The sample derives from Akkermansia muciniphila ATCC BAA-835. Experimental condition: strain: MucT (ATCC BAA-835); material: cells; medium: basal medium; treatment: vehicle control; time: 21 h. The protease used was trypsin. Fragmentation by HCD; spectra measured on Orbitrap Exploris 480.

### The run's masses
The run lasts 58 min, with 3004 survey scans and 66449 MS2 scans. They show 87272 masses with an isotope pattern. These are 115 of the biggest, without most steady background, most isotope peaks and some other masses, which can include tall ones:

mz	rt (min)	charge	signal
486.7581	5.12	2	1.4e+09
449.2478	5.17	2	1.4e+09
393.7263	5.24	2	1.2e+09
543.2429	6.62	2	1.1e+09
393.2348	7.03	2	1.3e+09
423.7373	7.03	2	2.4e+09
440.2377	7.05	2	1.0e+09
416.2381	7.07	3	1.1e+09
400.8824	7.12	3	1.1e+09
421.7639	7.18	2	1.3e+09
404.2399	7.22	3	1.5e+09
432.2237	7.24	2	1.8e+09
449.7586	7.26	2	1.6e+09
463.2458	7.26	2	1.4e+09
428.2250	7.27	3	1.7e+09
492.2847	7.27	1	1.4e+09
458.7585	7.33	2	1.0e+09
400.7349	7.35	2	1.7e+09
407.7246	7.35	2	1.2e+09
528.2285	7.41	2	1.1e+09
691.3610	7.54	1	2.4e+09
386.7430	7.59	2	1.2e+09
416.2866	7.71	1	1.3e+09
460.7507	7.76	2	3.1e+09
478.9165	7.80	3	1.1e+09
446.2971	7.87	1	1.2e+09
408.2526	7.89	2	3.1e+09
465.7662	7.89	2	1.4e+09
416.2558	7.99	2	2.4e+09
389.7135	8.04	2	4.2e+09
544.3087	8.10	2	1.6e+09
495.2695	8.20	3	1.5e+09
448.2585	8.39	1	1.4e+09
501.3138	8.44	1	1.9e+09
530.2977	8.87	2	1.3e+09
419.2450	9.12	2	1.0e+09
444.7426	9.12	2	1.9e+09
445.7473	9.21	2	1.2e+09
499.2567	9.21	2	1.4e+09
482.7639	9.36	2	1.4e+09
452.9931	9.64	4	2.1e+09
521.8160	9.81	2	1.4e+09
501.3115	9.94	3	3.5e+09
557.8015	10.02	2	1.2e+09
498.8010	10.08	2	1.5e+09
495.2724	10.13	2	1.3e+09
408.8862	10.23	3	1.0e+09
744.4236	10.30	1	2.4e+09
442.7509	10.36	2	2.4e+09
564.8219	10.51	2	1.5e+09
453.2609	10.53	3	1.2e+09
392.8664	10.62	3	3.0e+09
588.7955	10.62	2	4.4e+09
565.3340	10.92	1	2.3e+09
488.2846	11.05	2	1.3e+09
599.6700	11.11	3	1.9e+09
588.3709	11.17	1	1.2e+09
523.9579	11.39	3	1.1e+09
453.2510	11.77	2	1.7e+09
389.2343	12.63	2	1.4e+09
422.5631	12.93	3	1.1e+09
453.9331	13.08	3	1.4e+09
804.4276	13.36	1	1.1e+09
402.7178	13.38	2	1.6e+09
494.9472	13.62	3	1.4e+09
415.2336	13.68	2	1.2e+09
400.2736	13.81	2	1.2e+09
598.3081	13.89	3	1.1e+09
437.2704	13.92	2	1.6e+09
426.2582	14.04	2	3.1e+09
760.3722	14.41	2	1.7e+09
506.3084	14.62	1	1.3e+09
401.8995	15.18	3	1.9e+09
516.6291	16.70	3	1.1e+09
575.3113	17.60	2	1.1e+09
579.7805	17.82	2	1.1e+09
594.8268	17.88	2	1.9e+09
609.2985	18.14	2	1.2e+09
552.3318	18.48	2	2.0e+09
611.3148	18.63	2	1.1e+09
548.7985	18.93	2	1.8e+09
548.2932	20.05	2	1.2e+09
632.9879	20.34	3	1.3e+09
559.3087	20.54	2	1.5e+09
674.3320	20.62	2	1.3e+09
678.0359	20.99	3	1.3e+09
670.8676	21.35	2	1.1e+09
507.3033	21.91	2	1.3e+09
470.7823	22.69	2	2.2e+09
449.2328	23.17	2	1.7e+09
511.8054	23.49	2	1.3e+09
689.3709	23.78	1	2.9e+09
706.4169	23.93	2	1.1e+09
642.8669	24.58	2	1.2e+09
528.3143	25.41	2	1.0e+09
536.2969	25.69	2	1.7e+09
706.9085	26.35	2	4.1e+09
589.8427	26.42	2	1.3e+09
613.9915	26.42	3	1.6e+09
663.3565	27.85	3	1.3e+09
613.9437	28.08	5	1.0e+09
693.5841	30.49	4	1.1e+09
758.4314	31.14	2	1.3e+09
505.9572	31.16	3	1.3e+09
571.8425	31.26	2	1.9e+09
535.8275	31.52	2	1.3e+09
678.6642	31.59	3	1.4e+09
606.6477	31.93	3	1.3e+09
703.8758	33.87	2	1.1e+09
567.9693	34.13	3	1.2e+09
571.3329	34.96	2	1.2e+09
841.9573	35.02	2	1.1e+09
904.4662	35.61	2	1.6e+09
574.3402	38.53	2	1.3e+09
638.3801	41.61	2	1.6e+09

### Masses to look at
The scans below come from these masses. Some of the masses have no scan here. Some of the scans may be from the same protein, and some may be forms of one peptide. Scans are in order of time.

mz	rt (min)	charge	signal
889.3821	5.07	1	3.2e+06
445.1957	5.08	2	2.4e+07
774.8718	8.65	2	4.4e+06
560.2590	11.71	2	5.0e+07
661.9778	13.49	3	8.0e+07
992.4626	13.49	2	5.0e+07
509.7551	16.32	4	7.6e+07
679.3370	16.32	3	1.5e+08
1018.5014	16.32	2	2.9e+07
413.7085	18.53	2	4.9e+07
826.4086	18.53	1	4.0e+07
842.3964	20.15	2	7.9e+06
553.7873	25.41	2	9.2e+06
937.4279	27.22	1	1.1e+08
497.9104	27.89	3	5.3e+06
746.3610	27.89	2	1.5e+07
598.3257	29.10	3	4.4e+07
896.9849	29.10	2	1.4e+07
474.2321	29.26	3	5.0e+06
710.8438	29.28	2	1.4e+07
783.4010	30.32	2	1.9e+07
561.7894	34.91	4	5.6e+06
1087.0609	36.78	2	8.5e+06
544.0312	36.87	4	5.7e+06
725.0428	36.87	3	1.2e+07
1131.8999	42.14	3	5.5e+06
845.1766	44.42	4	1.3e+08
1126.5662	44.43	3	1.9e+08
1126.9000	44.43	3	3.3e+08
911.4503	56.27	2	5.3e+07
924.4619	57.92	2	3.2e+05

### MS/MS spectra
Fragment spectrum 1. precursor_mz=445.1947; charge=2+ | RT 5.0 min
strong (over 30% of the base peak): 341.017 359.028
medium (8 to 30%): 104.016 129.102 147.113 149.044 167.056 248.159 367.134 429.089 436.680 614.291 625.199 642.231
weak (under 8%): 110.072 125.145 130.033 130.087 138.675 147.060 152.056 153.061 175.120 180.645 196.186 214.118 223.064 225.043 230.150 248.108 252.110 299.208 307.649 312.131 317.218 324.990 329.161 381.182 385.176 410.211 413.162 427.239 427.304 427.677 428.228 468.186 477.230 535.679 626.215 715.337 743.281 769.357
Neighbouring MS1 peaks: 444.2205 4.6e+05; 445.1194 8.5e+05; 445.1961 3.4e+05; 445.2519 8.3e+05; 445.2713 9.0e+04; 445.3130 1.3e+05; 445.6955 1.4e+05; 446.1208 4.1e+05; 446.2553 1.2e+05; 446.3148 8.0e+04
Fragment assignments: 147.113 -> y1+ +K, 248.159 -> y2+ +T, 477.230 -> y4+ +ND, 614.291 -> y5+ +H, 307.649 -> y5++, 715.337 -> y6+ +T, 413.162 -> b3+ +C(+71.04)TH, 642.231 -> b5+ +ND, 743.281 -> b6+ +T, 129.102 -> y1-H2O+, 130.087 -> y1-NH3+, 230.150 -> y2-H2O+, 625.199 -> b5-NH3+, 147.060 -> a1+, 248.108 -> a2+, 436.680 -> precursor-NH3++, 367.134 -> internal HND, 468.186 -> internal THND, 110.072 -> immonium H
Interpretation: C(+71.04)THNDTK, probability 0.90

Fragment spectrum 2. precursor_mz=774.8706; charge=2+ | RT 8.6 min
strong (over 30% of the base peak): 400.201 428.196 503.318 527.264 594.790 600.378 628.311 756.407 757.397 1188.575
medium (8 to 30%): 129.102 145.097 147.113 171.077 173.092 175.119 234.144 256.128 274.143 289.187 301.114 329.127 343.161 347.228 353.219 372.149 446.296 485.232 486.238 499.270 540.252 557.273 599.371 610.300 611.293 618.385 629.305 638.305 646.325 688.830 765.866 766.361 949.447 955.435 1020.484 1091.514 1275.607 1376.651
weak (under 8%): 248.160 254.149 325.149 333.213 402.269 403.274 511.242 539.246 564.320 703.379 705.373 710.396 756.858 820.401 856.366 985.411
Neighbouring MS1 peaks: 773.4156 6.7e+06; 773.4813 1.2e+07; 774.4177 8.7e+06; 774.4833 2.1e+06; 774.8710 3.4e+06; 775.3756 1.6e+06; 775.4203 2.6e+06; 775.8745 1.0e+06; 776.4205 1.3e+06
Fragment assignments: 147.113 -> y1+ +K, 234.144 -> y2+ +S, 333.213 -> y3+ +V, 705.373 -> y6+ +EKD, 820.401 -> y7+ +D, 949.447 -> y8+ +E, 1020.484 -> y9+ +A, 1091.514 -> y10+ +A, 1188.575 -> y11+ +P, 594.790 -> y11++, 1275.607 -> y12+ +S, 638.305 -> y12++, 1376.651 -> y13+ +T, 688.830 -> y13++, 173.092 -> b2+ +TA, 274.143 -> b3+ +T, 129.102 -> y1-H2O+, 629.305 -> y12-H2O++, 256.128 -> b3-H2O+, 343.161 -> b4-H2O+, 145.097 -> a2+, 765.866 -> precursor-H2O++, 766.361 -> precursor-NH3++
Interpretation: TATSPAAEDEKDVSK, probability 0.99

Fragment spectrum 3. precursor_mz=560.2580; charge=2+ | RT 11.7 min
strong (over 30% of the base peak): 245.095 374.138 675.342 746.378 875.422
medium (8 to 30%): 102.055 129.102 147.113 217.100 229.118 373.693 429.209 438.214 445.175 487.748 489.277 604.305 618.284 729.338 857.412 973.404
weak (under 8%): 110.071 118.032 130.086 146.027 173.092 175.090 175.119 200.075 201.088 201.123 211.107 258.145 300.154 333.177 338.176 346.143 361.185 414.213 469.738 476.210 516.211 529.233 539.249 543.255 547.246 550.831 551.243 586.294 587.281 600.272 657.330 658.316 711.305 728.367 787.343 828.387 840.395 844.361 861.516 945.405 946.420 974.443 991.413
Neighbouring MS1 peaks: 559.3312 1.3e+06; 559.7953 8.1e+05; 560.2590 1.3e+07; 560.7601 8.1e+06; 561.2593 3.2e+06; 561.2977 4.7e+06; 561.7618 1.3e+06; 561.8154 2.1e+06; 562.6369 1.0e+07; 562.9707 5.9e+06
Fragment assignments: none made
Interpretation: no peptide assigned

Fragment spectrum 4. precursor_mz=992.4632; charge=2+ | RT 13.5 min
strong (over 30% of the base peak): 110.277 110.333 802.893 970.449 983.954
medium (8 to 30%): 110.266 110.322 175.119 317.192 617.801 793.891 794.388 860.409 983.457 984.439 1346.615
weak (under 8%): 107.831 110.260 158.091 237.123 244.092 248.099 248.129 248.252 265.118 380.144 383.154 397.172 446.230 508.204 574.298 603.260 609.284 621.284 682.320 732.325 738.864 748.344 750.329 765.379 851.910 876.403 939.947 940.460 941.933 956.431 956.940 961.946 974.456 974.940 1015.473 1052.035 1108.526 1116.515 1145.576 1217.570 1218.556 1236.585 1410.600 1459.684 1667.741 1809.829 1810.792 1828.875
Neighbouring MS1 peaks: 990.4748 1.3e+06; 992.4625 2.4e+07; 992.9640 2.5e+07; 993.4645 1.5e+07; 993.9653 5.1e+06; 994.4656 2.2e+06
Fragment assignments: 175.119 -> y1+ +R, 317.192 -> y3+ +AA, 446.230 -> y4+ +E, 574.298 -> y5+ +Q, 748.344 -> y6+ +C(+71.04), 876.403 -> y7+ +Q, 617.801 -> y10++ +TTR, 682.320 -> y11++ +E, 738.864 -> y12++ +I, 802.893 -> y13++ +Q, 860.409 -> y14++ +D, 941.933 -> y15++ +Y, 265.118 -> b2+ +TY, 380.144 -> b3+ +D, 508.204 -> b4+ +Q, 621.284 -> b5+ +I, 750.329 -> b6+ +E, 1108.526 -> b9+ +TTR, 1236.585 -> b10+ +Q, 1667.741 -> b13+ +C(+71.04)QE, 1809.829 -> b15+ +AA, 158.091 -> y1-NH3+, 1015.473 -> y8-NH3+, 1116.515 -> y9-NH3+, 1217.570 -> y10-NH3+, 609.284 -> y10-NH3++, 1346.615 -> y11-NH3+, 1459.684 -> y12-NH3+, 793.891 -> y13-H2O++, 794.388 -> y13-NH3++, 732.325 -> b6-H2O+, 1218.556 -> b10-H2O+, 237.123 -> a2+, 983.457 -> precursor-H2O++, 983.954 -> precursor-NH3++, 244.092 -> internal DQ
Interpretation: TYDQIETTRQC(+71.04)QEAAR, probability 0.90

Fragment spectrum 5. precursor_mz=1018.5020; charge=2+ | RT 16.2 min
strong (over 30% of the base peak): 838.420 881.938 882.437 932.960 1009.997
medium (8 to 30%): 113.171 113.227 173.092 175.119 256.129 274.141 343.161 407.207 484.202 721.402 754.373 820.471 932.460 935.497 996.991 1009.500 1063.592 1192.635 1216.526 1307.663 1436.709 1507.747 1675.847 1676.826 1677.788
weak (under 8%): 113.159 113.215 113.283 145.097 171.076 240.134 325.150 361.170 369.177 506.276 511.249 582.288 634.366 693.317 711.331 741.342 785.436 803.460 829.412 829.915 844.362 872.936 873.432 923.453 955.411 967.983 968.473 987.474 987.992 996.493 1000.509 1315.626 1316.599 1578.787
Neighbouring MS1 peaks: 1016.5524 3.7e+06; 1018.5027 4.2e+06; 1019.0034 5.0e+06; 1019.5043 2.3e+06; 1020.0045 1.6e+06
Relative to scan 2, the neutral mass is about 487.26 Da heavier. The peaks in common include that scan's b2+ and b3+. Shifted by that mass: that scan's y1+ to 634.366 (y5+ here), y2+ to 721.402 (y6+ here), y3+ to 820.471 (y7+ here), y6+ to 1192.635 (y10+ here), y7+ to 1307.663 (y11+ here).
Fragment assignments: 175.119 -> y1+ +R, 407.207 -> y3+ +TM, 506.276 -> y4+ +V, 634.366 -> y5+ +K, 721.402 -> y6+ +S, 820.471 -> y7+ +V, 935.497 -> y8+ +D, 1063.592 -> y9+ +K, 1192.635 -> y10+ +E, 1307.663 -> y11+ +D, 1436.709 -> y12+ +E, 1507.747 -> y13+ +A, 754.373 -> y13++, 1578.787 -> y14+ +A, 1675.847 -> y15+ +P, 838.420 -> y15++, 881.938 -> y16++ +S, 932.460 -> y17++ +T, 967.983 -> y18++ +A, 173.092 -> b2+ +TA, 274.141 -> b3+ +T, 361.170 -> b4+ +S, 844.362 -> b9+, 1216.526 -> b12+ +EKD, 829.412 -> y15-H2O++, 829.915 -> y15-NH3++, 872.936 -> y16-H2O++, 873.432 -> y16-NH3++, 923.453 -> y17-H2O++, 256.129 -> b3-H2O+, 343.161 -> b4-H2O+, 511.249 -> b6-H2O+, 582.288 -> b7-H2O+, 711.331 -> b8-H2O+, 955.411 -> b10-H2O+, 145.097 -> a2+, 1009.500 -> precursor-H2O++, 1009.997 -> precursor-NH3++, 240.134 -> internal PAA, 369.177 -> internal PAAE, 484.202 -> internal PAAED, 882.437 -> y16++ 13C, 932.960 -> y17++ 13C
Interpretation: TATSPAAEDEKDVSKVTMR, probability 0.99

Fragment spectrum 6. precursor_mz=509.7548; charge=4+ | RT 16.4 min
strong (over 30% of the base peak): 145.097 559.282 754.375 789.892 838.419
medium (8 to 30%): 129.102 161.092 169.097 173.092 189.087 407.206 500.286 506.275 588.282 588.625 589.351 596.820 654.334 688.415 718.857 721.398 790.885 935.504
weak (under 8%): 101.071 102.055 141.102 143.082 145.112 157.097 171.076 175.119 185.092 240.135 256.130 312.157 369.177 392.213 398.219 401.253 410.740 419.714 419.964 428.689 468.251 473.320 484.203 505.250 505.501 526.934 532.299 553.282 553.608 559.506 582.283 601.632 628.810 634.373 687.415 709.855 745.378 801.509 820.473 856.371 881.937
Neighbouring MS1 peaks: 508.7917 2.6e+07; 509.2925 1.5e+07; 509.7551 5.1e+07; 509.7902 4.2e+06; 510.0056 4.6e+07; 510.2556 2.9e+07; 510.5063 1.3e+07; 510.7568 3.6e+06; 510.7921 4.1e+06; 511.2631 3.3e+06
Same neutral mass as scan 5, at another charge and at about the same time. Shared peaks include that scan's y4+, y5+, y6+, y7+, y8+, y13++, y15++ and y16++.
Fragment assignments: 175.119 -> y1+ +R, 407.206 -> y3+ +TM, 506.275 -> y4+ +V, 634.373 -> y5+ +K, 721.398 -> y6+ +S, 820.473 -> y7+ +V, 410.740 -> y7++, 935.504 -> y8+ +D, 468.251 -> y8++, 532.299 -> y9++ +K, 596.820 -> y10++ +E, 398.219 -> y10+++, 654.334 -> y11++ +D, 718.857 -> y12++ +E, 754.375 -> y13++ +A, 789.892 -> y14++ +A, 526.934 -> y14+++, 838.419 -> y15++ +P, 559.282 -> y15+++, 881.937 -> y16++ +S, 173.092 -> b2+ +TA, 709.855 -> y12-H2O++, 745.378 -> y13-H2O++, 256.130 -> b3-H2O+, 582.283 -> b7-H2O+, 145.097 -> a2+, 505.250 -> precursor-H2O++++, 505.501 -> precursor-NH3++++, 141.102 -> internal PA-CO, 143.082 -> internal AA, 157.097 -> internal SP-CO, 161.092 -> internal TS-CO, 169.097 -> internal PA, 171.076 -> internal TS-H2O, 185.092 -> internal SP, 189.087 -> internal TS, 240.135 -> internal PAA, 369.177 -> internal PAAE, 484.203 -> internal PAAED, 102.055 -> immonium E
Interpretation: TATSPAAEDEKDVSKVTMR, probability 0.99

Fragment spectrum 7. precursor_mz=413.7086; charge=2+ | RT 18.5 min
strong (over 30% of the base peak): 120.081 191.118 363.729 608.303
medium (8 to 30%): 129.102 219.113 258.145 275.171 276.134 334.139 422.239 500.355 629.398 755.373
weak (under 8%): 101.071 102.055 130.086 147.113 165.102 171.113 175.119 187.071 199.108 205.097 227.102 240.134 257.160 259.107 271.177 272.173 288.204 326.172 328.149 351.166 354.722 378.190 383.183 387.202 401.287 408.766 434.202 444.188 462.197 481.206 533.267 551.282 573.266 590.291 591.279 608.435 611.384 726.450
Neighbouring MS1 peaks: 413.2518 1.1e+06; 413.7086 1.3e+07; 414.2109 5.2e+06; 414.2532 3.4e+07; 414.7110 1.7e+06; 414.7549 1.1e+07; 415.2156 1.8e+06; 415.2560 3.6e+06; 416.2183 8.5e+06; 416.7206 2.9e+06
Fragment assignments: 147.113 -> y1+ +K, 275.171 -> y2+ +Q, 422.239 -> y3+ +F, 551.282 -> y4+ +E, 608.303 -> y5+ +G, 755.373 -> y6+ +F, 378.190 -> y6++, 219.113 -> b2+ +AF, 276.134 -> b3+ +G, 129.102 -> y1-H2O+, 130.086 -> y1-NH3+, 257.160 -> y2-H2O+, 258.145 -> y2-NH3+, 533.267 -> y4-H2O+, 590.291 -> y5-H2O+, 591.279 -> y5-NH3+, 191.118 -> a2+, 187.071 -> internal GE, 205.097 -> internal FG, 334.139 -> internal FGE, 462.197 -> internal GEFQ, 481.206 -> internal FGEF, 101.071 -> immonium Q, 102.055 -> immonium E, 120.081 -> immonium F
Interpretation: AFGEFQK, probability 0.99
Further peaks fit a co-eluting peptide: TPEVIIR/2 at m/z 414.25, with 175.119 -> y1+, 199.108 -> b2+, 288.204 -> y2+, 328.149 -> b3+, 401.287 -> y3+, 500.355 -> y4+, 629.398 -> y5+, 726.450 -> y6+

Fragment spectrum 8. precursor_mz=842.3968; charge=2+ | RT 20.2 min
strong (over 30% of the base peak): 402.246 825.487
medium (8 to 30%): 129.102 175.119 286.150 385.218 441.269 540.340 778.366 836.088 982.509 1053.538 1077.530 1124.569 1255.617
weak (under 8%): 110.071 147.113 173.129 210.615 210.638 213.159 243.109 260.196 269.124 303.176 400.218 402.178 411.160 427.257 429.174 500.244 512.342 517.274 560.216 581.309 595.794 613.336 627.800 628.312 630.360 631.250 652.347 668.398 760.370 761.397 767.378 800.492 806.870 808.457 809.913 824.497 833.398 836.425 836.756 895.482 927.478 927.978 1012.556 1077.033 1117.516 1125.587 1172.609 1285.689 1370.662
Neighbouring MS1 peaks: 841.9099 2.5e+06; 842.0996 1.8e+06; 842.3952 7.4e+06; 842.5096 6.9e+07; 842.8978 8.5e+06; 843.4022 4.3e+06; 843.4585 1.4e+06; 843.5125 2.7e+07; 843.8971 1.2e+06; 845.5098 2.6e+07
Fragment assignments: 147.113 -> y1+ +K, 982.509 -> y8+, 1053.538 -> y9+ +A, 1124.569 -> y10+ +A, 778.366 -> y13++ +C(+71.04)QE, 560.216 -> b4+, 631.250 -> b5+ +A, 129.102 -> y1-H2O+, 833.398 -> precursor-H2O++
Interpretation: QC(+71.04)QEAARAFGEFQK, probability 0.40

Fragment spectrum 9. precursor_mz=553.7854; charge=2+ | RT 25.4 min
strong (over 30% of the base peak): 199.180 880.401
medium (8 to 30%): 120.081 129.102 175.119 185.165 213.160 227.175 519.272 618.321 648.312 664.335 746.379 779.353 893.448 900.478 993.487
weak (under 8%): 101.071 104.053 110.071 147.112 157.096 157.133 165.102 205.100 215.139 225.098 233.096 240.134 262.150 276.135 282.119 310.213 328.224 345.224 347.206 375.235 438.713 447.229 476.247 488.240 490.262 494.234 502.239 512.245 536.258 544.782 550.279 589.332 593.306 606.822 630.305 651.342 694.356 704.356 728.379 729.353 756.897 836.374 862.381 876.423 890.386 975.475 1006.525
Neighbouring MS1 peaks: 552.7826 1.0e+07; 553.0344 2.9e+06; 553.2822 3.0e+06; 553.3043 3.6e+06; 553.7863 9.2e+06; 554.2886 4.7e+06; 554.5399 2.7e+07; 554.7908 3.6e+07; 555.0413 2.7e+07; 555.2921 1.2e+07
Fragment assignments: 175.119 -> y1+ +R, 345.224 -> y3+ +GI, 519.272 -> y4+ +C(+71.04), 648.312 -> y5+ +E, 779.353 -> y6+ +M, 880.401 -> y7+ +T, 993.487 -> y8+ +L, 227.175 -> b2+ +LL, 328.224 -> b3+ +T, 502.239 -> y4-NH3+, 630.305 -> y5-H2O+, 975.475 -> y8-H2O+, 488.240 -> y8-H2O++, 310.213 -> b3-H2O+, 199.180 -> a2+, 544.782 -> precursor-H2O++, 205.100 -> internal TM-CO, 215.139 -> internal LT, 233.096 -> internal TM, 104.053 -> immonium M
Interpretation: LLTMEC(+71.04)GIR, probability 0.90

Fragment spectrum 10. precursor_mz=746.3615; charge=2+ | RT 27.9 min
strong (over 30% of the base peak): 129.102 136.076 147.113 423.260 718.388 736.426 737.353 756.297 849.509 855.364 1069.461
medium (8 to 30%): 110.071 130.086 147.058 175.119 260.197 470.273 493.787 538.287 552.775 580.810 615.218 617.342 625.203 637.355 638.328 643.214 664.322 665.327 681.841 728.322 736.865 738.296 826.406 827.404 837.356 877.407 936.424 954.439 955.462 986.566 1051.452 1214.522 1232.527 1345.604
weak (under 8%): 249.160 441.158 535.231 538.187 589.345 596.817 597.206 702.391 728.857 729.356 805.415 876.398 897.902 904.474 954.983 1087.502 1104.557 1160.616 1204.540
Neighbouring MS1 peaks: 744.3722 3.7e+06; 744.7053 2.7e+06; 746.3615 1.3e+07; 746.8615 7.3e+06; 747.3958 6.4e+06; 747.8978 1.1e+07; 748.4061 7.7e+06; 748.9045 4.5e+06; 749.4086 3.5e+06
Fragment assignments: 147.113 -> y1+ +K, 260.197 -> y2+ +L, 423.260 -> y3+ +Y, 538.287 -> y4+ +D, 637.355 -> y5+ +V, 736.426 -> y6+ +V, 849.509 -> y7+ +L, 986.566 -> y8+ +H, 493.787 -> y8++, 1160.616 -> y9+ +C(+71.04), 580.810 -> y9++, 638.328 -> y10++ +D, 681.841 -> y11++ +S, 643.214 -> b5+, 756.297 -> b6+ +L, 855.364 -> b7+ +V, 954.439 -> b8+ +V, 1069.461 -> b9+ +D, 535.231 -> b9++, 1232.527 -> b10+ +Y, 1345.604 -> b11+ +L, 129.102 -> y1-H2O+, 130.086 -> y1-NH3+, 625.203 -> b5-H2O+, 837.356 -> b7-H2O+, 936.424 -> b8-H2O+, 1051.452 -> b9-H2O+, 1214.522 -> b10-H2O+, 615.218 -> a5+, 737.353 -> precursor-H2O++, 110.071 -> immonium H, 136.076 -> immonium Y
Interpretation: ESDC(+71.04)HLVVDYLK, probability 0.90

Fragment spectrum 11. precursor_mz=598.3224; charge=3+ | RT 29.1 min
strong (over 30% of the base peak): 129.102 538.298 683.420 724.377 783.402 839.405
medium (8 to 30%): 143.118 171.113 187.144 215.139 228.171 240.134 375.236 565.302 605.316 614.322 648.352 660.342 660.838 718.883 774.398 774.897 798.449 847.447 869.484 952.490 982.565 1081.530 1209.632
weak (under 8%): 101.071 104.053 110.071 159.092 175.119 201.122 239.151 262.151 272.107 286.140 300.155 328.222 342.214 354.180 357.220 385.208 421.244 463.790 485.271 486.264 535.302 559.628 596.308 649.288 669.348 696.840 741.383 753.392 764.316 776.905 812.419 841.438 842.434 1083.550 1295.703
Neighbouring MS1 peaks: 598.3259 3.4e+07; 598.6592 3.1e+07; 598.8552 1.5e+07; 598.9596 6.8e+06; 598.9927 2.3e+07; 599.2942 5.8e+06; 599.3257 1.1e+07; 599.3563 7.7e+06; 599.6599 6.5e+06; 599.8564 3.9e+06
Fragment assignments: 175.119 -> y1+ +R, 262.151 -> y2+ +S, 375.236 -> y3+ +L, 538.298 -> y4+ +Y, 724.377 -> y5+ +W, 839.405 -> y6+ +D, 952.490 -> y7+ +I, 1081.530 -> y8+ +E, 1209.632 -> y9+ +K, 605.316 -> y9++, 669.348 -> y10++ +Q, 718.883 -> y11++ +V, 783.402 -> y12++ +E, 847.447 -> y13++ +K, 565.302 -> y13+++, 228.171 -> b2+ +VK, 421.244 -> b7++, 535.302 -> b9++ +ID, 354.180 -> y5-NH3++, 596.308 -> y9-H2O++, 660.342 -> y10-H2O++, 660.838 -> y10-NH3++, 774.398 -> y12-H2O++, 774.897 -> y12-NH3++, 201.122 -> internal LS, 485.271 -> internal KEVQ, 101.071 -> immonium Q, 159.092 -> immonium W
Interpretation: VKEVQKEIDWYLSR, probability 0.99
Further peaks fit a co-eluting peptide: TLLADPVAAAVR/2 at m/z 598.86, with 215.139 -> b2+, 328.222 -> b3+, 683.420 -> y7+, 798.449 -> y8+, 869.484 -> y9+, 982.565 -> y10+

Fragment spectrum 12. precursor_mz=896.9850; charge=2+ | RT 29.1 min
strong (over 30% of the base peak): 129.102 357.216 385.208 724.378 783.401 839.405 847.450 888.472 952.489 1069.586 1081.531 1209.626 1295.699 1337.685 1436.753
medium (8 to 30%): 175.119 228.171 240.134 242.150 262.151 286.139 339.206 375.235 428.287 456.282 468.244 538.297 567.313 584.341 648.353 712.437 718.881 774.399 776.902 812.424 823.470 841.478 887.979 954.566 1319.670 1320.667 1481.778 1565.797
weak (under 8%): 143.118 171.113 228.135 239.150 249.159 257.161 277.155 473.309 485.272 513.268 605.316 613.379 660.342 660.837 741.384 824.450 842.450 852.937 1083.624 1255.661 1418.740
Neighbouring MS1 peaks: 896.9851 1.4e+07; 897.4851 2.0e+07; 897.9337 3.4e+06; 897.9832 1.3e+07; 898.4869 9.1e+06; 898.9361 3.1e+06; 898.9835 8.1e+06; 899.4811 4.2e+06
Same neutral mass as scan 11, in a different charge state and at about the same time. Recurring here: that scan's y6+, y7+, y8+, y9+, y9++, y11++, y12++ and y13++.
Fragment assignments: 175.119 -> y1+ +R, 262.151 -> y2+ +S, 375.235 -> y3+ +L, 538.297 -> y4+ +Y, 724.378 -> y5+ +W, 839.405 -> y6+ +D, 952.489 -> y7+ +I, 1081.531 -> y8+ +E, 1209.626 -> y9+ +K, 605.316 -> y9++, 1337.685 -> y10+ +Q, 1436.753 -> y11+ +V, 718.881 -> y11++, 1565.797 -> y12+ +E, 783.401 -> y12++, 847.450 -> y13++ +K, 228.171 -> b2+ +VK, 357.216 -> b3+ +E, 456.282 -> b4+ +V, 584.341 -> b5+ +Q, 712.437 -> b6+ +K, 841.478 -> b7+ +E, 954.566 -> b8+ +I, 1069.586 -> b9+ +D, 1255.661 -> b10+ +W, 1418.740 -> b11+ +Y, 1319.670 -> y10-H2O+, 1320.667 -> y10-NH3+, 660.342 -> y10-H2O++, 660.837 -> y10-NH3++, 774.399 -> y12-H2O++, 339.206 -> b3-H2O+, 567.313 -> b5-NH3+, 823.470 -> b7-H2O+, 824.450 -> b7-NH3+, 428.287 -> a4+, 887.979 -> precursor-H2O++, 888.472 -> precursor-NH3++, 228.135 -> internal VQ, 249.159 -> internal YL-CO, 257.161 -> internal QK, 277.155 -> internal YL, 485.272 -> internal KEVQ
Interpretation: VKEVQKEIDWYLSR, probability 0.99

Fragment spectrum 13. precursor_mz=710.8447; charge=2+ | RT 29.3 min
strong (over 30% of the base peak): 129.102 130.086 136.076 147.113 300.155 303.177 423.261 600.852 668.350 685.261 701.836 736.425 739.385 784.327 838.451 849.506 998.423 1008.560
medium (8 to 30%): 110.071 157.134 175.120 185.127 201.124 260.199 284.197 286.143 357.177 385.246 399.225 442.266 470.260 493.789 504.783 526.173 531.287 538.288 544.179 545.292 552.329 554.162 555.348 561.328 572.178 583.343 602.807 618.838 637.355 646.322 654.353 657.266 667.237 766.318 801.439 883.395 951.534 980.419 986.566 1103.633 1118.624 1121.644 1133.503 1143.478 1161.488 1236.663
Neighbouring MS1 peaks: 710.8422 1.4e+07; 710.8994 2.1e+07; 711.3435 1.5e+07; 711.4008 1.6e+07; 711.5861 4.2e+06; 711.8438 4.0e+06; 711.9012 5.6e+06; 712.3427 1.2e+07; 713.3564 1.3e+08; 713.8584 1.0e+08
Relative to scan 10, this peptide measures about 71.03 Da lighter. Shared peaks include that scan's y2+, y3+, y4+, y5+, y6+, y7+, y8+ and y8++. Moved by the same mass: that scan's b5+ to 572.178, b6+ to 685.261, b7+ to 784.327, b8+ to 883.395, b9+ to 998.423.
Fragment assignments: 147.113 -> y1+ +K, 260.199 -> y2+ +L, 423.261 -> y3+ +Y, 538.288 -> y4+ +D, 637.355 -> y5+ +V, 736.425 -> y6+ +V, 849.506 -> y7+ +L, 986.566 -> y8+ +H, 493.789 -> y8++, 545.292 -> y9++ +C, 602.807 -> y10++ +D, 646.322 -> y11++ +S, 572.178 -> b5+, 685.261 -> b6+ +L, 784.327 -> b7+ +V, 883.395 -> b8+ +V, 998.423 -> b9+ +D, 1161.488 -> b10+ +Y, 129.102 -> y1-H2O+, 130.086 -> y1-NH3+, 554.162 -> b5-H2O+, 766.318 -> b7-H2O+, 980.419 -> b9-H2O+, 1143.478 -> b10-H2O+, 544.179 -> a5+, 657.266 -> a6+, 701.836 -> precursor-H2O++, 110.071 -> immonium H, 136.076 -> immonium Y
Interpretation: ESDCHLVVDYLK, probability 0.99
Further peaks fit a co-eluting peptide: LADIGLVAHLDQR/2 at m/z 710.90, with 175.120 -> y1+, 185.127 -> b2+, 300.155 -> b3+, 303.177 -> y2+, 470.260 -> b5+, 531.287 -> y4+, 583.343 -> b6+, 668.350 -> y5+, 739.385 -> y6+, 838.451 -> y7+, 951.534 -> y8+, 1008.560 -> y9+, 1118.624 -> b11+, 1121.644 -> y10+, 1236.663 -> y11+

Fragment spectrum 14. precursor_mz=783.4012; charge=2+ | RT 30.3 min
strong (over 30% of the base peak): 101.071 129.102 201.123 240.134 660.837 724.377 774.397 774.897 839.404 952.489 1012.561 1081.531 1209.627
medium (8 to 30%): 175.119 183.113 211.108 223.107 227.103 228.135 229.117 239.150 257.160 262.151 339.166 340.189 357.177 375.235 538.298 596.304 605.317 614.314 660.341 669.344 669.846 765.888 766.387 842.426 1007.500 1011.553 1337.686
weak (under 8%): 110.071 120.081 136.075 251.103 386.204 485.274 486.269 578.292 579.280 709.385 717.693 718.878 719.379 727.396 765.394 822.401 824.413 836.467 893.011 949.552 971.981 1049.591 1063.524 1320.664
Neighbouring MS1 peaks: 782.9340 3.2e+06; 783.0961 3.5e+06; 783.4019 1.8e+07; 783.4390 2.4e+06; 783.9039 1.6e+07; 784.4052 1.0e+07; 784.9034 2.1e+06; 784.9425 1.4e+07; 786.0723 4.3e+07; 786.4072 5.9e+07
Against scan 11, the neutral mass is about 227.16 Da lighter. The peaks in common include scan 11's y5+, y6+, y7+, y8+, y9+, y9++, y10++ and y11++.
Fragment assignments: 175.119 -> y1+ +R, 262.151 -> y2+ +S, 375.235 -> y3+ +L, 538.298 -> y4+ +Y, 724.377 -> y5+ +W, 839.404 -> y6+ +D, 952.489 -> y7+ +I, 1081.531 -> y8+ +E, 1209.627 -> y9+ +K, 605.317 -> y9++, 1337.686 -> y10+ +Q, 669.344 -> y10++, 718.878 -> y11++ +V, 229.117 -> b2+ +EV, 357.177 -> b3+ +Q, 485.274 -> b4+ +K, 614.314 -> b5+ +E, 727.396 -> b6+ +I, 842.426 -> b7+ +D, 1063.524 -> y8-H2O+, 1320.664 -> y10-NH3+, 660.341 -> y10-H2O++, 660.837 -> y10-NH3++, 211.108 -> b2-H2O+, 339.166 -> b3-H2O+, 596.304 -> b5-H2O+, 709.385 -> b6-H2O+, 824.413 -> b7-H2O+, 201.123 -> a2+, 774.397 -> precursor-H2O++, 228.135 -> internal VQ, 257.160 -> internal QK, 386.204 -> internal QKE, 101.071 -> immonium Q, 136.075 -> immonium Y, 669.846 -> y10++ 13C, 719.379 -> y11++ 13C, 774.897 -> precursor-H2O++ 13C
Interpretation: EVQKEIDWYLSR, probability 0.99

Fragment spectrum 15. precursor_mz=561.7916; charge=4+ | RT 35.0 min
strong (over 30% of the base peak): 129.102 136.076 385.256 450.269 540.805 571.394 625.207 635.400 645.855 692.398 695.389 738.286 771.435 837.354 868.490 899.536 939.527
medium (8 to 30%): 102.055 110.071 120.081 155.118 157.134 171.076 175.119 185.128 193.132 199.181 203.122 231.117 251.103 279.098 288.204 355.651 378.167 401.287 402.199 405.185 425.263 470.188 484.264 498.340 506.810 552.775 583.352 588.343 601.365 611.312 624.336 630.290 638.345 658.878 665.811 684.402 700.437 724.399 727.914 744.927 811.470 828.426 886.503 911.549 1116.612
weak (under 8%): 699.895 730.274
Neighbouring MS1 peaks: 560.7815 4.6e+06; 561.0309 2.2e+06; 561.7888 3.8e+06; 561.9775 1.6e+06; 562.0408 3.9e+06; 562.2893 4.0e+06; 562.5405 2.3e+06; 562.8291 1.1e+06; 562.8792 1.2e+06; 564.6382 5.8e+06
Fragment assignments: 175.119 -> y1+ +R, 288.204 -> y2+ +L, 385.256 -> y3+ +P, 193.132 -> y3++, 498.340 -> y4+ +L, 684.402 -> y6+ +GE, 771.435 -> y7+ +S, 899.536 -> y8+ +K, 450.269 -> y8++, 506.810 -> y9++ +L, 588.343 -> y10++ +Y, 645.855 -> y11++ +D, 695.389 -> y12++ +V, 744.927 -> y13++ +V, 638.345 -> y16+++ +C(+71.04)HL, 625.207 -> b5-H2O+, 738.286 -> b6-H2O+, 837.354 -> b7-H2O+, 102.055 -> a1+, 251.103 -> internal DY-CO, 279.098 -> internal DY, 378.167 -> internal VDY, 402.199 -> internal KSGE, 110.071 -> immonium H, 136.076 -> immonium Y
Interpretation: ESDC(+71.04)HLVVDYLKSGELPLR, probability 0.70

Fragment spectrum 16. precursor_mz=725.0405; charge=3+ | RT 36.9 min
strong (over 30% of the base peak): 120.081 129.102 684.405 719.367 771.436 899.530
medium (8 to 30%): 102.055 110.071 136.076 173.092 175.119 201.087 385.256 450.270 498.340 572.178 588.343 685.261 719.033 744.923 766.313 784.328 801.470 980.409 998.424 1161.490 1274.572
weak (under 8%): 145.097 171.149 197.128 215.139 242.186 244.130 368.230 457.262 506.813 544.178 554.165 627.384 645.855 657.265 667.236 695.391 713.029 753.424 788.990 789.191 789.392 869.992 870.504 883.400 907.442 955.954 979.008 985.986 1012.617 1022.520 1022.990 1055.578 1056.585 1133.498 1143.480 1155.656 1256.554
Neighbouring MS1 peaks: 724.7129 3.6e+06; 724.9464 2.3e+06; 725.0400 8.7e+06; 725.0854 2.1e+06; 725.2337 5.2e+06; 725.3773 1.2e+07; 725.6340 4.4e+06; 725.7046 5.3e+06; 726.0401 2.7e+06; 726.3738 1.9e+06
Compared with scan 13, the neutral mass is about 752.42 Da heavier. Shared peaks include scan 13's b5+, b6+, b7+, b8+, b9+ and b10+. Moved by the same mass, divided by the ion's charge: that scan's y1+ to 899.530 (y8+ here), y2+ to 1012.617 (y9+ here), y8++ to 869.992 (y15++ here), y10++ to 979.008 (y17++ here).
Fragment assignments: 175.119 -> y1+ +R, 385.256 -> y3+ +PL, 498.340 -> y4+ +L, 627.384 -> y5+ +E, 684.405 -> y6+ +G, 771.436 -> y7+ +S, 899.530 -> y8+ +K, 450.270 -> y8++, 1012.617 -> y9+ +L, 506.813 -> y9++, 588.343 -> y10++ +Y, 645.855 -> y11++ +D, 695.391 -> y12++ +V, 744.923 -> y13++ +V, 801.470 -> y14++ +L, 869.992 -> y15++ +H, 979.008 -> y17++ +DC, 572.178 -> b5+, 685.261 -> b6+ +L, 784.328 -> b7+ +V, 883.400 -> b8+ +V, 998.424 -> b9+ +D, 1161.490 -> b10+ +Y, 1274.572 -> b11+ +L, 368.230 -> y3-NH3+, 753.424 -> y7-H2O+, 554.165 -> b5-H2O+, 766.313 -> b7-H2O+, 980.409 -> b9-H2O+, 1143.480 -> b10-H2O+, 1256.554 -> b11-H2O+, 102.055 -> a1+, 544.178 -> a5+, 657.265 -> a6+, 1133.498 -> a10+, 719.033 -> precursor-H2O+++, 719.367 -> precursor-NH3+++, 242.186 -> internal LK, 110.071 -> immonium H, 136.076 -> immonium Y
Interpretation: ESDCHLVVDYLKSGELPLR, probability 0.99

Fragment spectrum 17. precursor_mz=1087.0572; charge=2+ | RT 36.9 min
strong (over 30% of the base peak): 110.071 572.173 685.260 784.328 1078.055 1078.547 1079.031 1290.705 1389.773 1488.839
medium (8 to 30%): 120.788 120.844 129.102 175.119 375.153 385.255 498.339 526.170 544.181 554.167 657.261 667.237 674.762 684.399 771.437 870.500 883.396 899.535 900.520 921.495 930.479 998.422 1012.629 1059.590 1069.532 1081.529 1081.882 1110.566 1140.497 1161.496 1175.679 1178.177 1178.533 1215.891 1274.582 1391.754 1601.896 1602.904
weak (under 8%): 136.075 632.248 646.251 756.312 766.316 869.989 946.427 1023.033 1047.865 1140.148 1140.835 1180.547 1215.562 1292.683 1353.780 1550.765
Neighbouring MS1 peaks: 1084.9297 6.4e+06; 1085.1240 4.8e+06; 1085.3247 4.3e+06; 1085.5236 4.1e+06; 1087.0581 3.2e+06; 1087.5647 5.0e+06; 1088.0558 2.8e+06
Same neutral mass as scan 16, at another charge and at about the same time. Recurring here: scan 16's b11+, y1+, y3+, y4+, y6+, y7+, y8+ and y15++.
Fragment assignments: 175.119 -> y1+ +R, 385.255 -> y3+ +PL, 498.339 -> y4+ +L, 684.399 -> y6+ +GE, 771.437 -> y7+ +S, 899.535 -> y8+ +K, 1175.679 -> y10+ +YL, 1290.705 -> y11+ +D, 1389.773 -> y12+ +V, 1488.839 -> y13+ +V, 869.989 -> y15++ +HL, 921.495 -> y16++ +C, 572.173 -> b5+, 685.260 -> b6+ +L, 784.328 -> b7+ +V, 883.396 -> b8+ +V, 998.422 -> b9+ +D, 1161.496 -> b10+ +Y, 1274.582 -> b11+ +L, 554.167 -> b5-H2O+, 766.316 -> b7-H2O+, 544.181 -> a5+, 657.261 -> a6+, 1078.055 -> precursor-H2O++, 1078.547 -> precursor-NH3++, 110.071 -> immonium H, 136.075 -> immonium Y
Interpretation: ESDCHLVVDYLKSGELPLR, probability 0.99

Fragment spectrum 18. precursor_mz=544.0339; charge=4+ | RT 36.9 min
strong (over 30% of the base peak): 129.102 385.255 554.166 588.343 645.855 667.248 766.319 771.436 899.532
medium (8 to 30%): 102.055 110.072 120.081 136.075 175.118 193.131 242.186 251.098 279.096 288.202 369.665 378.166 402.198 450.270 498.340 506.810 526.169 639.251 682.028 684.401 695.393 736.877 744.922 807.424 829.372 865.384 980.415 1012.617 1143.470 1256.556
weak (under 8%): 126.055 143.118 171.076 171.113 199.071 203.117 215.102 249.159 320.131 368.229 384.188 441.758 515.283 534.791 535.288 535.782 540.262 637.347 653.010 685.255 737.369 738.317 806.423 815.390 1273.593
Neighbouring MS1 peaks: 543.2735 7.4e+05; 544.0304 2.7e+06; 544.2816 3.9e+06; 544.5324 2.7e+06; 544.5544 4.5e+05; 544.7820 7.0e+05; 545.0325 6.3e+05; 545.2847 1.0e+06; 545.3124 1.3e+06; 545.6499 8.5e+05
The same neutral mass as scan 17, at another charge and at about the same time. Recurring here: scan 17's b6+, y1+, y3+, y4+, y6+, y7+ and y8+.
Fragment assignments: 175.118 -> y1+ +R, 288.202 -> y2+ +L, 385.255 -> y3+ +P, 193.131 -> y3++, 498.340 -> y4+ +L, 684.401 -> y6+ +GE, 771.436 -> y7+ +S, 899.532 -> y8+ +K, 450.270 -> y8++, 1012.617 -> y9+ +L, 506.810 -> y9++, 588.343 -> y10++ +Y, 645.855 -> y11++ +D, 695.393 -> y12++ +V, 744.922 -> y13++ +V, 653.010 -> y17+++, 682.028 -> y18+++ +S, 685.255 -> b6+, 368.229 -> y3-NH3+, 441.758 -> y8-NH3++, 637.347 -> y11-NH3++, 199.071 -> b2-H2O+, 554.166 -> b5-H2O+, 667.248 -> b6-H2O+, 766.319 -> b7-H2O+, 865.384 -> b8-H2O+, 980.415 -> b9-H2O+, 1143.470 -> b10-H2O+, 1256.556 -> b11-H2O+, 829.372 -> b15-H2O++, 102.055 -> a1+, 215.102 -> internal VD, 242.186 -> internal LK, 279.096 -> internal DY, 378.166 -> internal VDY, 402.198 -> internal KSGE, 110.072 -> immonium H, 136.075 -> immonium Y
Interpretation: ESDCHLVVDYLKSGELPLR, probability 0.90

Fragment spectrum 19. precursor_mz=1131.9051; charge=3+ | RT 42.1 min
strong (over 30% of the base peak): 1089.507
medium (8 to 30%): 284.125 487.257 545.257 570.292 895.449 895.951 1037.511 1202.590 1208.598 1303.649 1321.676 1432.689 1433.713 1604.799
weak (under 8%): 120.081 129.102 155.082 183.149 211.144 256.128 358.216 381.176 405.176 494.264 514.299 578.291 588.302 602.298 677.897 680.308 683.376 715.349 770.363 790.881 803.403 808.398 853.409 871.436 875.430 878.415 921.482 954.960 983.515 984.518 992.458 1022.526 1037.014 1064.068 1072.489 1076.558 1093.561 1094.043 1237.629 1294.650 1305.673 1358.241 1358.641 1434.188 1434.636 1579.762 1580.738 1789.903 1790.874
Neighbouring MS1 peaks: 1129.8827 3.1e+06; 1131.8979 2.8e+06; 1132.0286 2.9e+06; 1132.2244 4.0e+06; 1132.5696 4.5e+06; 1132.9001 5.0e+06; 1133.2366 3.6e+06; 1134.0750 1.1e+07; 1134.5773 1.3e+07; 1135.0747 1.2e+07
Fragment assignments: 578.291 -> y5+, 878.415 -> y7+ +FH(+15.99), 992.458 -> y8+ +N, 1089.507 -> y9+ +P, 545.257 -> y9++, 1202.590 -> y10+ +I, 1303.649 -> y11+ +T, 1432.689 -> y12+ +E, 1579.762 -> y13+ +F, 1789.903 -> y15+ +PL, 895.449 -> y15++, 1037.014 -> y18++ +PGE, 405.176 -> b4+, 680.308 -> b6+ +FQ, 808.398 -> b7+ +K, 921.482 -> b8+ +L, 1022.526 -> b9+ +T, 1093.561 -> b10+ +A, 1208.598 -> b11+ +D, 1321.676 -> b12+ +L, 1604.799 -> b15+ +PGE, 1072.489 -> y9-NH3+, 1076.558 -> b10-NH3+, 1037.511 -> b19-NH3++, 155.082 -> internal PG, 183.149 -> internal LP-CO, 211.144 -> internal LP, 284.125 -> internal PGE, 358.216 -> internal PLF, 381.176 -> internal PGEP, 487.257 -> internal EPLF, 494.264 -> internal PGEPL, 588.302 -> internal PLFET, 120.081 -> immonium F, 895.951 -> y15++ 13C
Interpretation: AFGEFQKLTADLPGEPLFETIPNFH(+15.99)NTTSR, probability 0.45

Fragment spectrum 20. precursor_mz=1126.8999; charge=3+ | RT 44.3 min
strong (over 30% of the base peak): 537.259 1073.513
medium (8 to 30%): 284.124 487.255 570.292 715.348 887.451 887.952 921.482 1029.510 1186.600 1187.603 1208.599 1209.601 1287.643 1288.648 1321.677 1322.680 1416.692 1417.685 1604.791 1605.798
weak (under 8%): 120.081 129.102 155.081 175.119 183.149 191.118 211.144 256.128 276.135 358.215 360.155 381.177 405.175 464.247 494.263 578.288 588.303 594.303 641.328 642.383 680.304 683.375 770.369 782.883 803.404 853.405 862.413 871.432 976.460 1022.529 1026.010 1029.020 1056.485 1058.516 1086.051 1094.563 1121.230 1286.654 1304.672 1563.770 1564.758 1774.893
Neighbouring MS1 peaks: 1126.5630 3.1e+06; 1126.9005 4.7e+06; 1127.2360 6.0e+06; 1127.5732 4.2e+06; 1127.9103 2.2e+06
Fragment assignments: 175.119 -> y1+ +R, 464.247 -> y4+ +TTS, 578.288 -> y5+ +N, 715.348 -> y6+ +H, 862.413 -> y7+ +F, 976.460 -> y8+ +N, 1073.513 -> y9+ +P, 537.259 -> y9++, 1186.600 -> y10+ +I, 1287.643 -> y11+ +T, 1416.692 -> y12+ +E, 1563.770 -> y13+ +F, 887.451 -> y15++ +PL, 276.135 -> b3+ +AFG, 405.175 -> b4+ +E, 680.304 -> b6+ +FQ, 921.482 -> b8+ +KL, 1022.529 -> b9+ +T, 1208.599 -> b11+ +AD, 1321.677 -> b12+ +L, 1604.791 -> b15+ +PGE, 1056.485 -> y9-NH3+, 191.118 -> a2+, 155.081 -> internal PG, 183.149 -> internal LP-CO, 211.144 -> internal LP, 284.124 -> internal PGE, 358.215 -> internal PLF, 381.177 -> internal PGEP, 487.255 -> internal EPLF, 494.263 -> internal PGEPL, 588.303 -> internal PLFET, 641.328 -> internal PGEPLF, 120.081 -> immonium F, 887.952 -> y15++ 13C, 1187.603 -> y10+ 13C, 1209.601 -> b11+ 13C, 1288.648 -> y11+ 13C, 1322.680 -> b12+ 13C, 1417.685 -> y12+ 13C, 1605.798 -> b15+ 13C
Interpretation: AFGEFQKLTADLPGEPLFETIPNFHNTTSR with an M+1 precursor, probability 0.90

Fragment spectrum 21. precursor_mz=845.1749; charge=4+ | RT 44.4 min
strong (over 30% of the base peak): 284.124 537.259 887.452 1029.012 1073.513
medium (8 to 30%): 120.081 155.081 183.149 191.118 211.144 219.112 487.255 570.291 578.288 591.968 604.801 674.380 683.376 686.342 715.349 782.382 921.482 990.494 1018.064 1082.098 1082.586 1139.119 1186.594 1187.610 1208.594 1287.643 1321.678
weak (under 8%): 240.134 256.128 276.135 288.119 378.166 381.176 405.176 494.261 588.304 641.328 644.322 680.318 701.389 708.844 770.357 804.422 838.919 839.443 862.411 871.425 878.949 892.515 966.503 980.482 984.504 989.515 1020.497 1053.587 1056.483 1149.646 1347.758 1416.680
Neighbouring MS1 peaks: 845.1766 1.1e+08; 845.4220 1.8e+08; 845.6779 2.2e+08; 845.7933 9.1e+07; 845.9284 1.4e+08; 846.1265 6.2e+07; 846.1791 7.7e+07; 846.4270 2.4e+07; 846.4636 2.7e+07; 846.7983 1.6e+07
Fragment assignments: 578.288 -> y5+, 715.349 -> y6+ +H, 862.411 -> y7+ +F, 1073.513 -> y9+ +PN, 537.259 -> y9++, 1186.594 -> y10+ +I, 1287.643 -> y11+ +T, 644.322 -> y11++, 1416.680 -> y12+ +E, 708.844 -> y12++, 782.382 -> y13++ +F, 838.919 -> y14++ +L, 887.452 -> y15++ +P, 591.968 -> y15+++, 980.482 -> y17++ +GE, 1029.012 -> y18++ +P, 686.342 -> y18+++, 219.112 -> b2+ +AF, 276.135 -> b3+ +G, 405.176 -> b4+ +E, 921.482 -> b8+, 1208.594 -> b11+ +TAD, 604.801 -> b11++, 1321.678 -> b12+ +L, 1056.483 -> y9-NH3+, 1020.497 -> y18-NH3++, 191.118 -> a2+, 155.081 -> internal PG, 183.149 -> internal LP-CO, 211.144 -> internal LP, 284.124 -> internal PGE, 288.119 -> internal TAD, 378.166 -> internal FET, 381.176 -> internal PGEP, 487.255 -> internal EPLF, 494.261 -> internal PGEPL, 588.304 -> internal PLFET, 641.328 -> internal PGEPLF, 701.389 -> internal PLFETI, 120.081 -> immonium F
Interpretation: AFGEFQKLTADLPGEPLFETIPNFHNTTSR, probability 0.99
Further peaks fit a co-eluting peptide: GSLNGASFRVPTPTGSLTDFVAVLK/3 at m/z 845.45, with 892.515 -> y8+, 989.515 -> b10+, 1149.646 -> y11+, 1187.610 -> b12+, 1347.758 -> y13+

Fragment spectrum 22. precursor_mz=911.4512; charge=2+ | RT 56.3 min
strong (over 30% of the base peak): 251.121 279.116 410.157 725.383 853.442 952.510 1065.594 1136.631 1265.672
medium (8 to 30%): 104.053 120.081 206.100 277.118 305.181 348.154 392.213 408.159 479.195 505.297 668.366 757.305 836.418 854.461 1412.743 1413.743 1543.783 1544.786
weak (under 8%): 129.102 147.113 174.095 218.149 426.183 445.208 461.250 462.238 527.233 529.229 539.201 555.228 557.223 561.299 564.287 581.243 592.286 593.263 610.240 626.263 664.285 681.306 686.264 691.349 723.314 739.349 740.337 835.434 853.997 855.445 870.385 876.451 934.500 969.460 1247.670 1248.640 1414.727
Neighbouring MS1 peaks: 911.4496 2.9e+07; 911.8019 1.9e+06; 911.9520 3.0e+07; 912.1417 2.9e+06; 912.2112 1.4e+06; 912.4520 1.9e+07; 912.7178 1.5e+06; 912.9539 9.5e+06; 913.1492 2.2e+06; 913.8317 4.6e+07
Fragment assignments: 147.113 -> y1+ +K, 218.149 -> y2+ +A, 305.181 -> y3+ +S, 392.213 -> y4+ +S, 505.297 -> y5+ +L, 668.366 -> y6+ +Y, 725.383 -> y7+ +G, 853.442 -> y8+ +Q, 952.510 -> y9+ +V, 1065.594 -> y10+ +L, 1136.631 -> y11+ +A, 1265.672 -> y12+ +E, 1412.743 -> y13+ +F, 1543.783 -> y14+ +M, 279.116 -> b2+ +MF, 410.157 -> b3+ +M, 557.223 -> b4+ +F, 686.264 -> b5+ +E, 757.305 -> b6+ +A, 870.385 -> b7+ +L, 969.460 -> b8+ +V, 129.102 -> y1-H2O+, 835.434 -> y8-H2O+, 836.418 -> y8-NH3+, 934.500 -> y9-H2O+, 1247.670 -> y12-H2O+, 1248.640 -> y12-NH3+, 251.121 -> a2+, 529.229 -> a4+, 277.118 -> internal FE, 348.154 -> internal FEA, 408.159 -> internal MFE, 426.183 -> internal FMF, 462.238 -> internal QGYL, 479.195 -> internal MFEA, 555.228 -> internal FMFE, 104.053 -> immonium M, 120.081 -> immonium F, 1413.743 -> y13+ 13C, 1544.786 -> y14+ 13C
Interpretation: MFMFEALVQGYLSSAK, probability 0.99

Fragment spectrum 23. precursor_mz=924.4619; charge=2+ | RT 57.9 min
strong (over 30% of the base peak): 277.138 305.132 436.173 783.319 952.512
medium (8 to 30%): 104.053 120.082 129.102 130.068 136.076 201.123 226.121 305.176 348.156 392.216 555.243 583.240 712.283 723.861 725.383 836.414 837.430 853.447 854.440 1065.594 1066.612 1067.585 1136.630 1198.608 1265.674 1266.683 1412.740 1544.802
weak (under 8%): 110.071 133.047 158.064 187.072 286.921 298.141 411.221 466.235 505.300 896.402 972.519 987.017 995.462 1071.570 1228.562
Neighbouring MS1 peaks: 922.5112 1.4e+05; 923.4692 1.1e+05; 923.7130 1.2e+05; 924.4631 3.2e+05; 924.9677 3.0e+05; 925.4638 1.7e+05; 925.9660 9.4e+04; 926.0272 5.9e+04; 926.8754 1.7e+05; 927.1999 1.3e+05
Compared with scan 22, the neutral mass is about 26.02 Da heavier. Recurring here: that scan's y5+, y7+, y8+, y9+, y10+, y11+, y12+ and y13+. Moved by the same mass: that scan's b2+ to 305.132, b3+ to 436.173, b4+ to 583.240, b5+ to 712.283, b6+ to 783.319.
Fragment assignments: 392.216 -> y4+, 505.300 -> y5+ +L, 725.383 -> y7+ +GY, 853.447 -> y8+ +Q, 952.512 -> y9+ +V, 1065.594 -> y10+ +L, 1136.630 -> y11+ +A, 1265.674 -> y12+ +E, 1412.740 -> y13+ +F, 158.064 -> b1+ +(+26.02)-M, 305.132 -> b2+ +F, 436.173 -> b3+ +M, 583.240 -> b4+ +F, 712.283 -> b5+ +E, 783.319 -> b6+ +A, 896.402 -> b7+ +L, 995.462 -> b8+ +V, 129.102 -> y1-H2O+, 201.123 -> y2-NH3+, 836.414 -> y8-NH3+, 130.068 -> a1+, 277.138 -> a2+, 555.243 -> a4+, 348.156 -> internal FEA, 104.053 -> immonium M, 120.082 -> immonium F, 136.076 -> immonium Y, 1266.683 -> y12+ 13C
Interpretation: (+26.02)-MFMFEALVQGYLSSAK, probability 0.90

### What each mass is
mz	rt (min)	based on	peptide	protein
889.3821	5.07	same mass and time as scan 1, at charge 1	C(+71.04)THNDTK	Aminoglycoside phosphotransferase domain-containing protein (B2UL88)
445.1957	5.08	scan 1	C(+71.04)THNDTK	Aminoglycoside phosphotransferase domain-containing protein (B2UL88)
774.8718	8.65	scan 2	TATSPAAEDEKDVSK	Aminoglycoside phosphotransferase domain-containing protein (B2UL88)
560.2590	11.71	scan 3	unknown	-
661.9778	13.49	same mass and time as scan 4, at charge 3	TYDQIETTRQC(+71.04)QEAAR	Aminoglycoside phosphotransferase domain-containing protein (B2UL88)
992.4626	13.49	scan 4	TYDQIETTRQC(+71.04)QEAAR	Aminoglycoside phosphotransferase domain-containing protein (B2UL88)
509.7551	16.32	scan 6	TATSPAAEDEKDVSKVTMR	Aminoglycoside phosphotransferase domain-containing protein (B2UL88)
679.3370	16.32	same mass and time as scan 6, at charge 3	TATSPAAEDEKDVSKVTMR	Aminoglycoside phosphotransferase domain-containing protein (B2UL88)
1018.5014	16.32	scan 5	TATSPAAEDEKDVSKVTMR	Aminoglycoside phosphotransferase domain-containing protein (B2UL88)
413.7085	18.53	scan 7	AFGEFQK	Aminoglycoside phosphotransferase domain-containing protein (B2UL88)
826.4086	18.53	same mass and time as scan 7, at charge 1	AFGEFQK	Aminoglycoside phosphotransferase domain-containing protein (B2UL88)
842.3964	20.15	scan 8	QC(+71.04)QEAARAFGEFQK (only a guess)	Aminoglycoside phosphotransferase domain-containing protein (B2UL88), if the peptide is right
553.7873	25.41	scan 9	LLTMEC(+71.04)GIR	Aminoglycoside phosphotransferase domain-containing protein (B2UL88)
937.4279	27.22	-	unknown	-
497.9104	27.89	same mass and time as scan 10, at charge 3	ESDC(+71.04)HLVVDYLK	Aminoglycoside phosphotransferase domain-containing protein (B2UL88)
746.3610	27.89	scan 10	ESDC(+71.04)HLVVDYLK	Aminoglycoside phosphotransferase domain-containing protein (B2UL88)
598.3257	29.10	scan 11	VKEVQKEIDWYLSR	Aminoglycoside phosphotransferase domain-containing protein (B2UL88)
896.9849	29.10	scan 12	VKEVQKEIDWYLSR	Aminoglycoside phosphotransferase domain-containing protein (B2UL88)
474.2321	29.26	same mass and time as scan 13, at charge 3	ESDCHLVVDYLK	Aminoglycoside phosphotransferase domain-containing protein (B2UL88)
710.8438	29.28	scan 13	ESDCHLVVDYLK	Aminoglycoside phosphotransferase domain-containing protein (B2UL88)
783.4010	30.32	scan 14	EVQKEIDWYLSR	Aminoglycoside phosphotransferase domain-containing protein (B2UL88)
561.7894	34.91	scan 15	ESDC(+71.04)HLVVDYLKSGELPLR (uncertain)	Aminoglycoside phosphotransferase domain-containing protein (B2UL88), if the peptide is right
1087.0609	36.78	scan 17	ESDCHLVVDYLKSGELPLR	Aminoglycoside phosphotransferase domain-containing protein (B2UL88)
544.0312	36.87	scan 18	ESDCHLVVDYLKSGELPLR	Aminoglycoside phosphotransferase domain-containing protein (B2UL88)
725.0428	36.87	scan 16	ESDCHLVVDYLKSGELPLR	Aminoglycoside phosphotransferase domain-containing protein (B2UL88)
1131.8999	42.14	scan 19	AFGEFQKLTADLPGEPLFETIPNFH(+15.99)NTTSR (only a guess)	Aminoglycoside phosphotransferase domain-containing protein (B2UL88), if the peptide is right
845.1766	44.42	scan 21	AFGEFQKLTADLPGEPLFETIPNFHNTTSR	Aminoglycoside phosphotransferase domain-containing protein (B2UL88)
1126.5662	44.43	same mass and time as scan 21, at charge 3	AFGEFQKLTADLPGEPLFETIPNFHNTTSR	Aminoglycoside phosphotransferase domain-containing protein (B2UL88)
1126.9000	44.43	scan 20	AFGEFQKLTADLPGEPLFETIPNFHNTTSR with an M+1 precursor	Aminoglycoside phosphotransferase domain-containing protein (B2UL88)
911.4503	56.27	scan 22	MFMFEALVQGYLSSAK	Aminoglycoside phosphotransferase domain-containing protein (B2UL88)
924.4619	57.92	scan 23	(+26.02)-MFMFEALVQGYLSSAK	Aminoglycoside phosphotransferase domain-containing protein (B2UL88)

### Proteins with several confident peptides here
- Scans 1, 2, 4, 5, 6, 7, 9, 10, 11, 12, 13, 14, 16, 17, 18, 20, 21, 22 and 23: 12 peptides of Aminoglycoside phosphotransferase domain-containing protein (Amuc_0030, B2UL88). These scans cover residues 120-165, 181-220, 257-291 and 308-316 of its 364 residues. Scans 8, 15 and 19 may belong here too.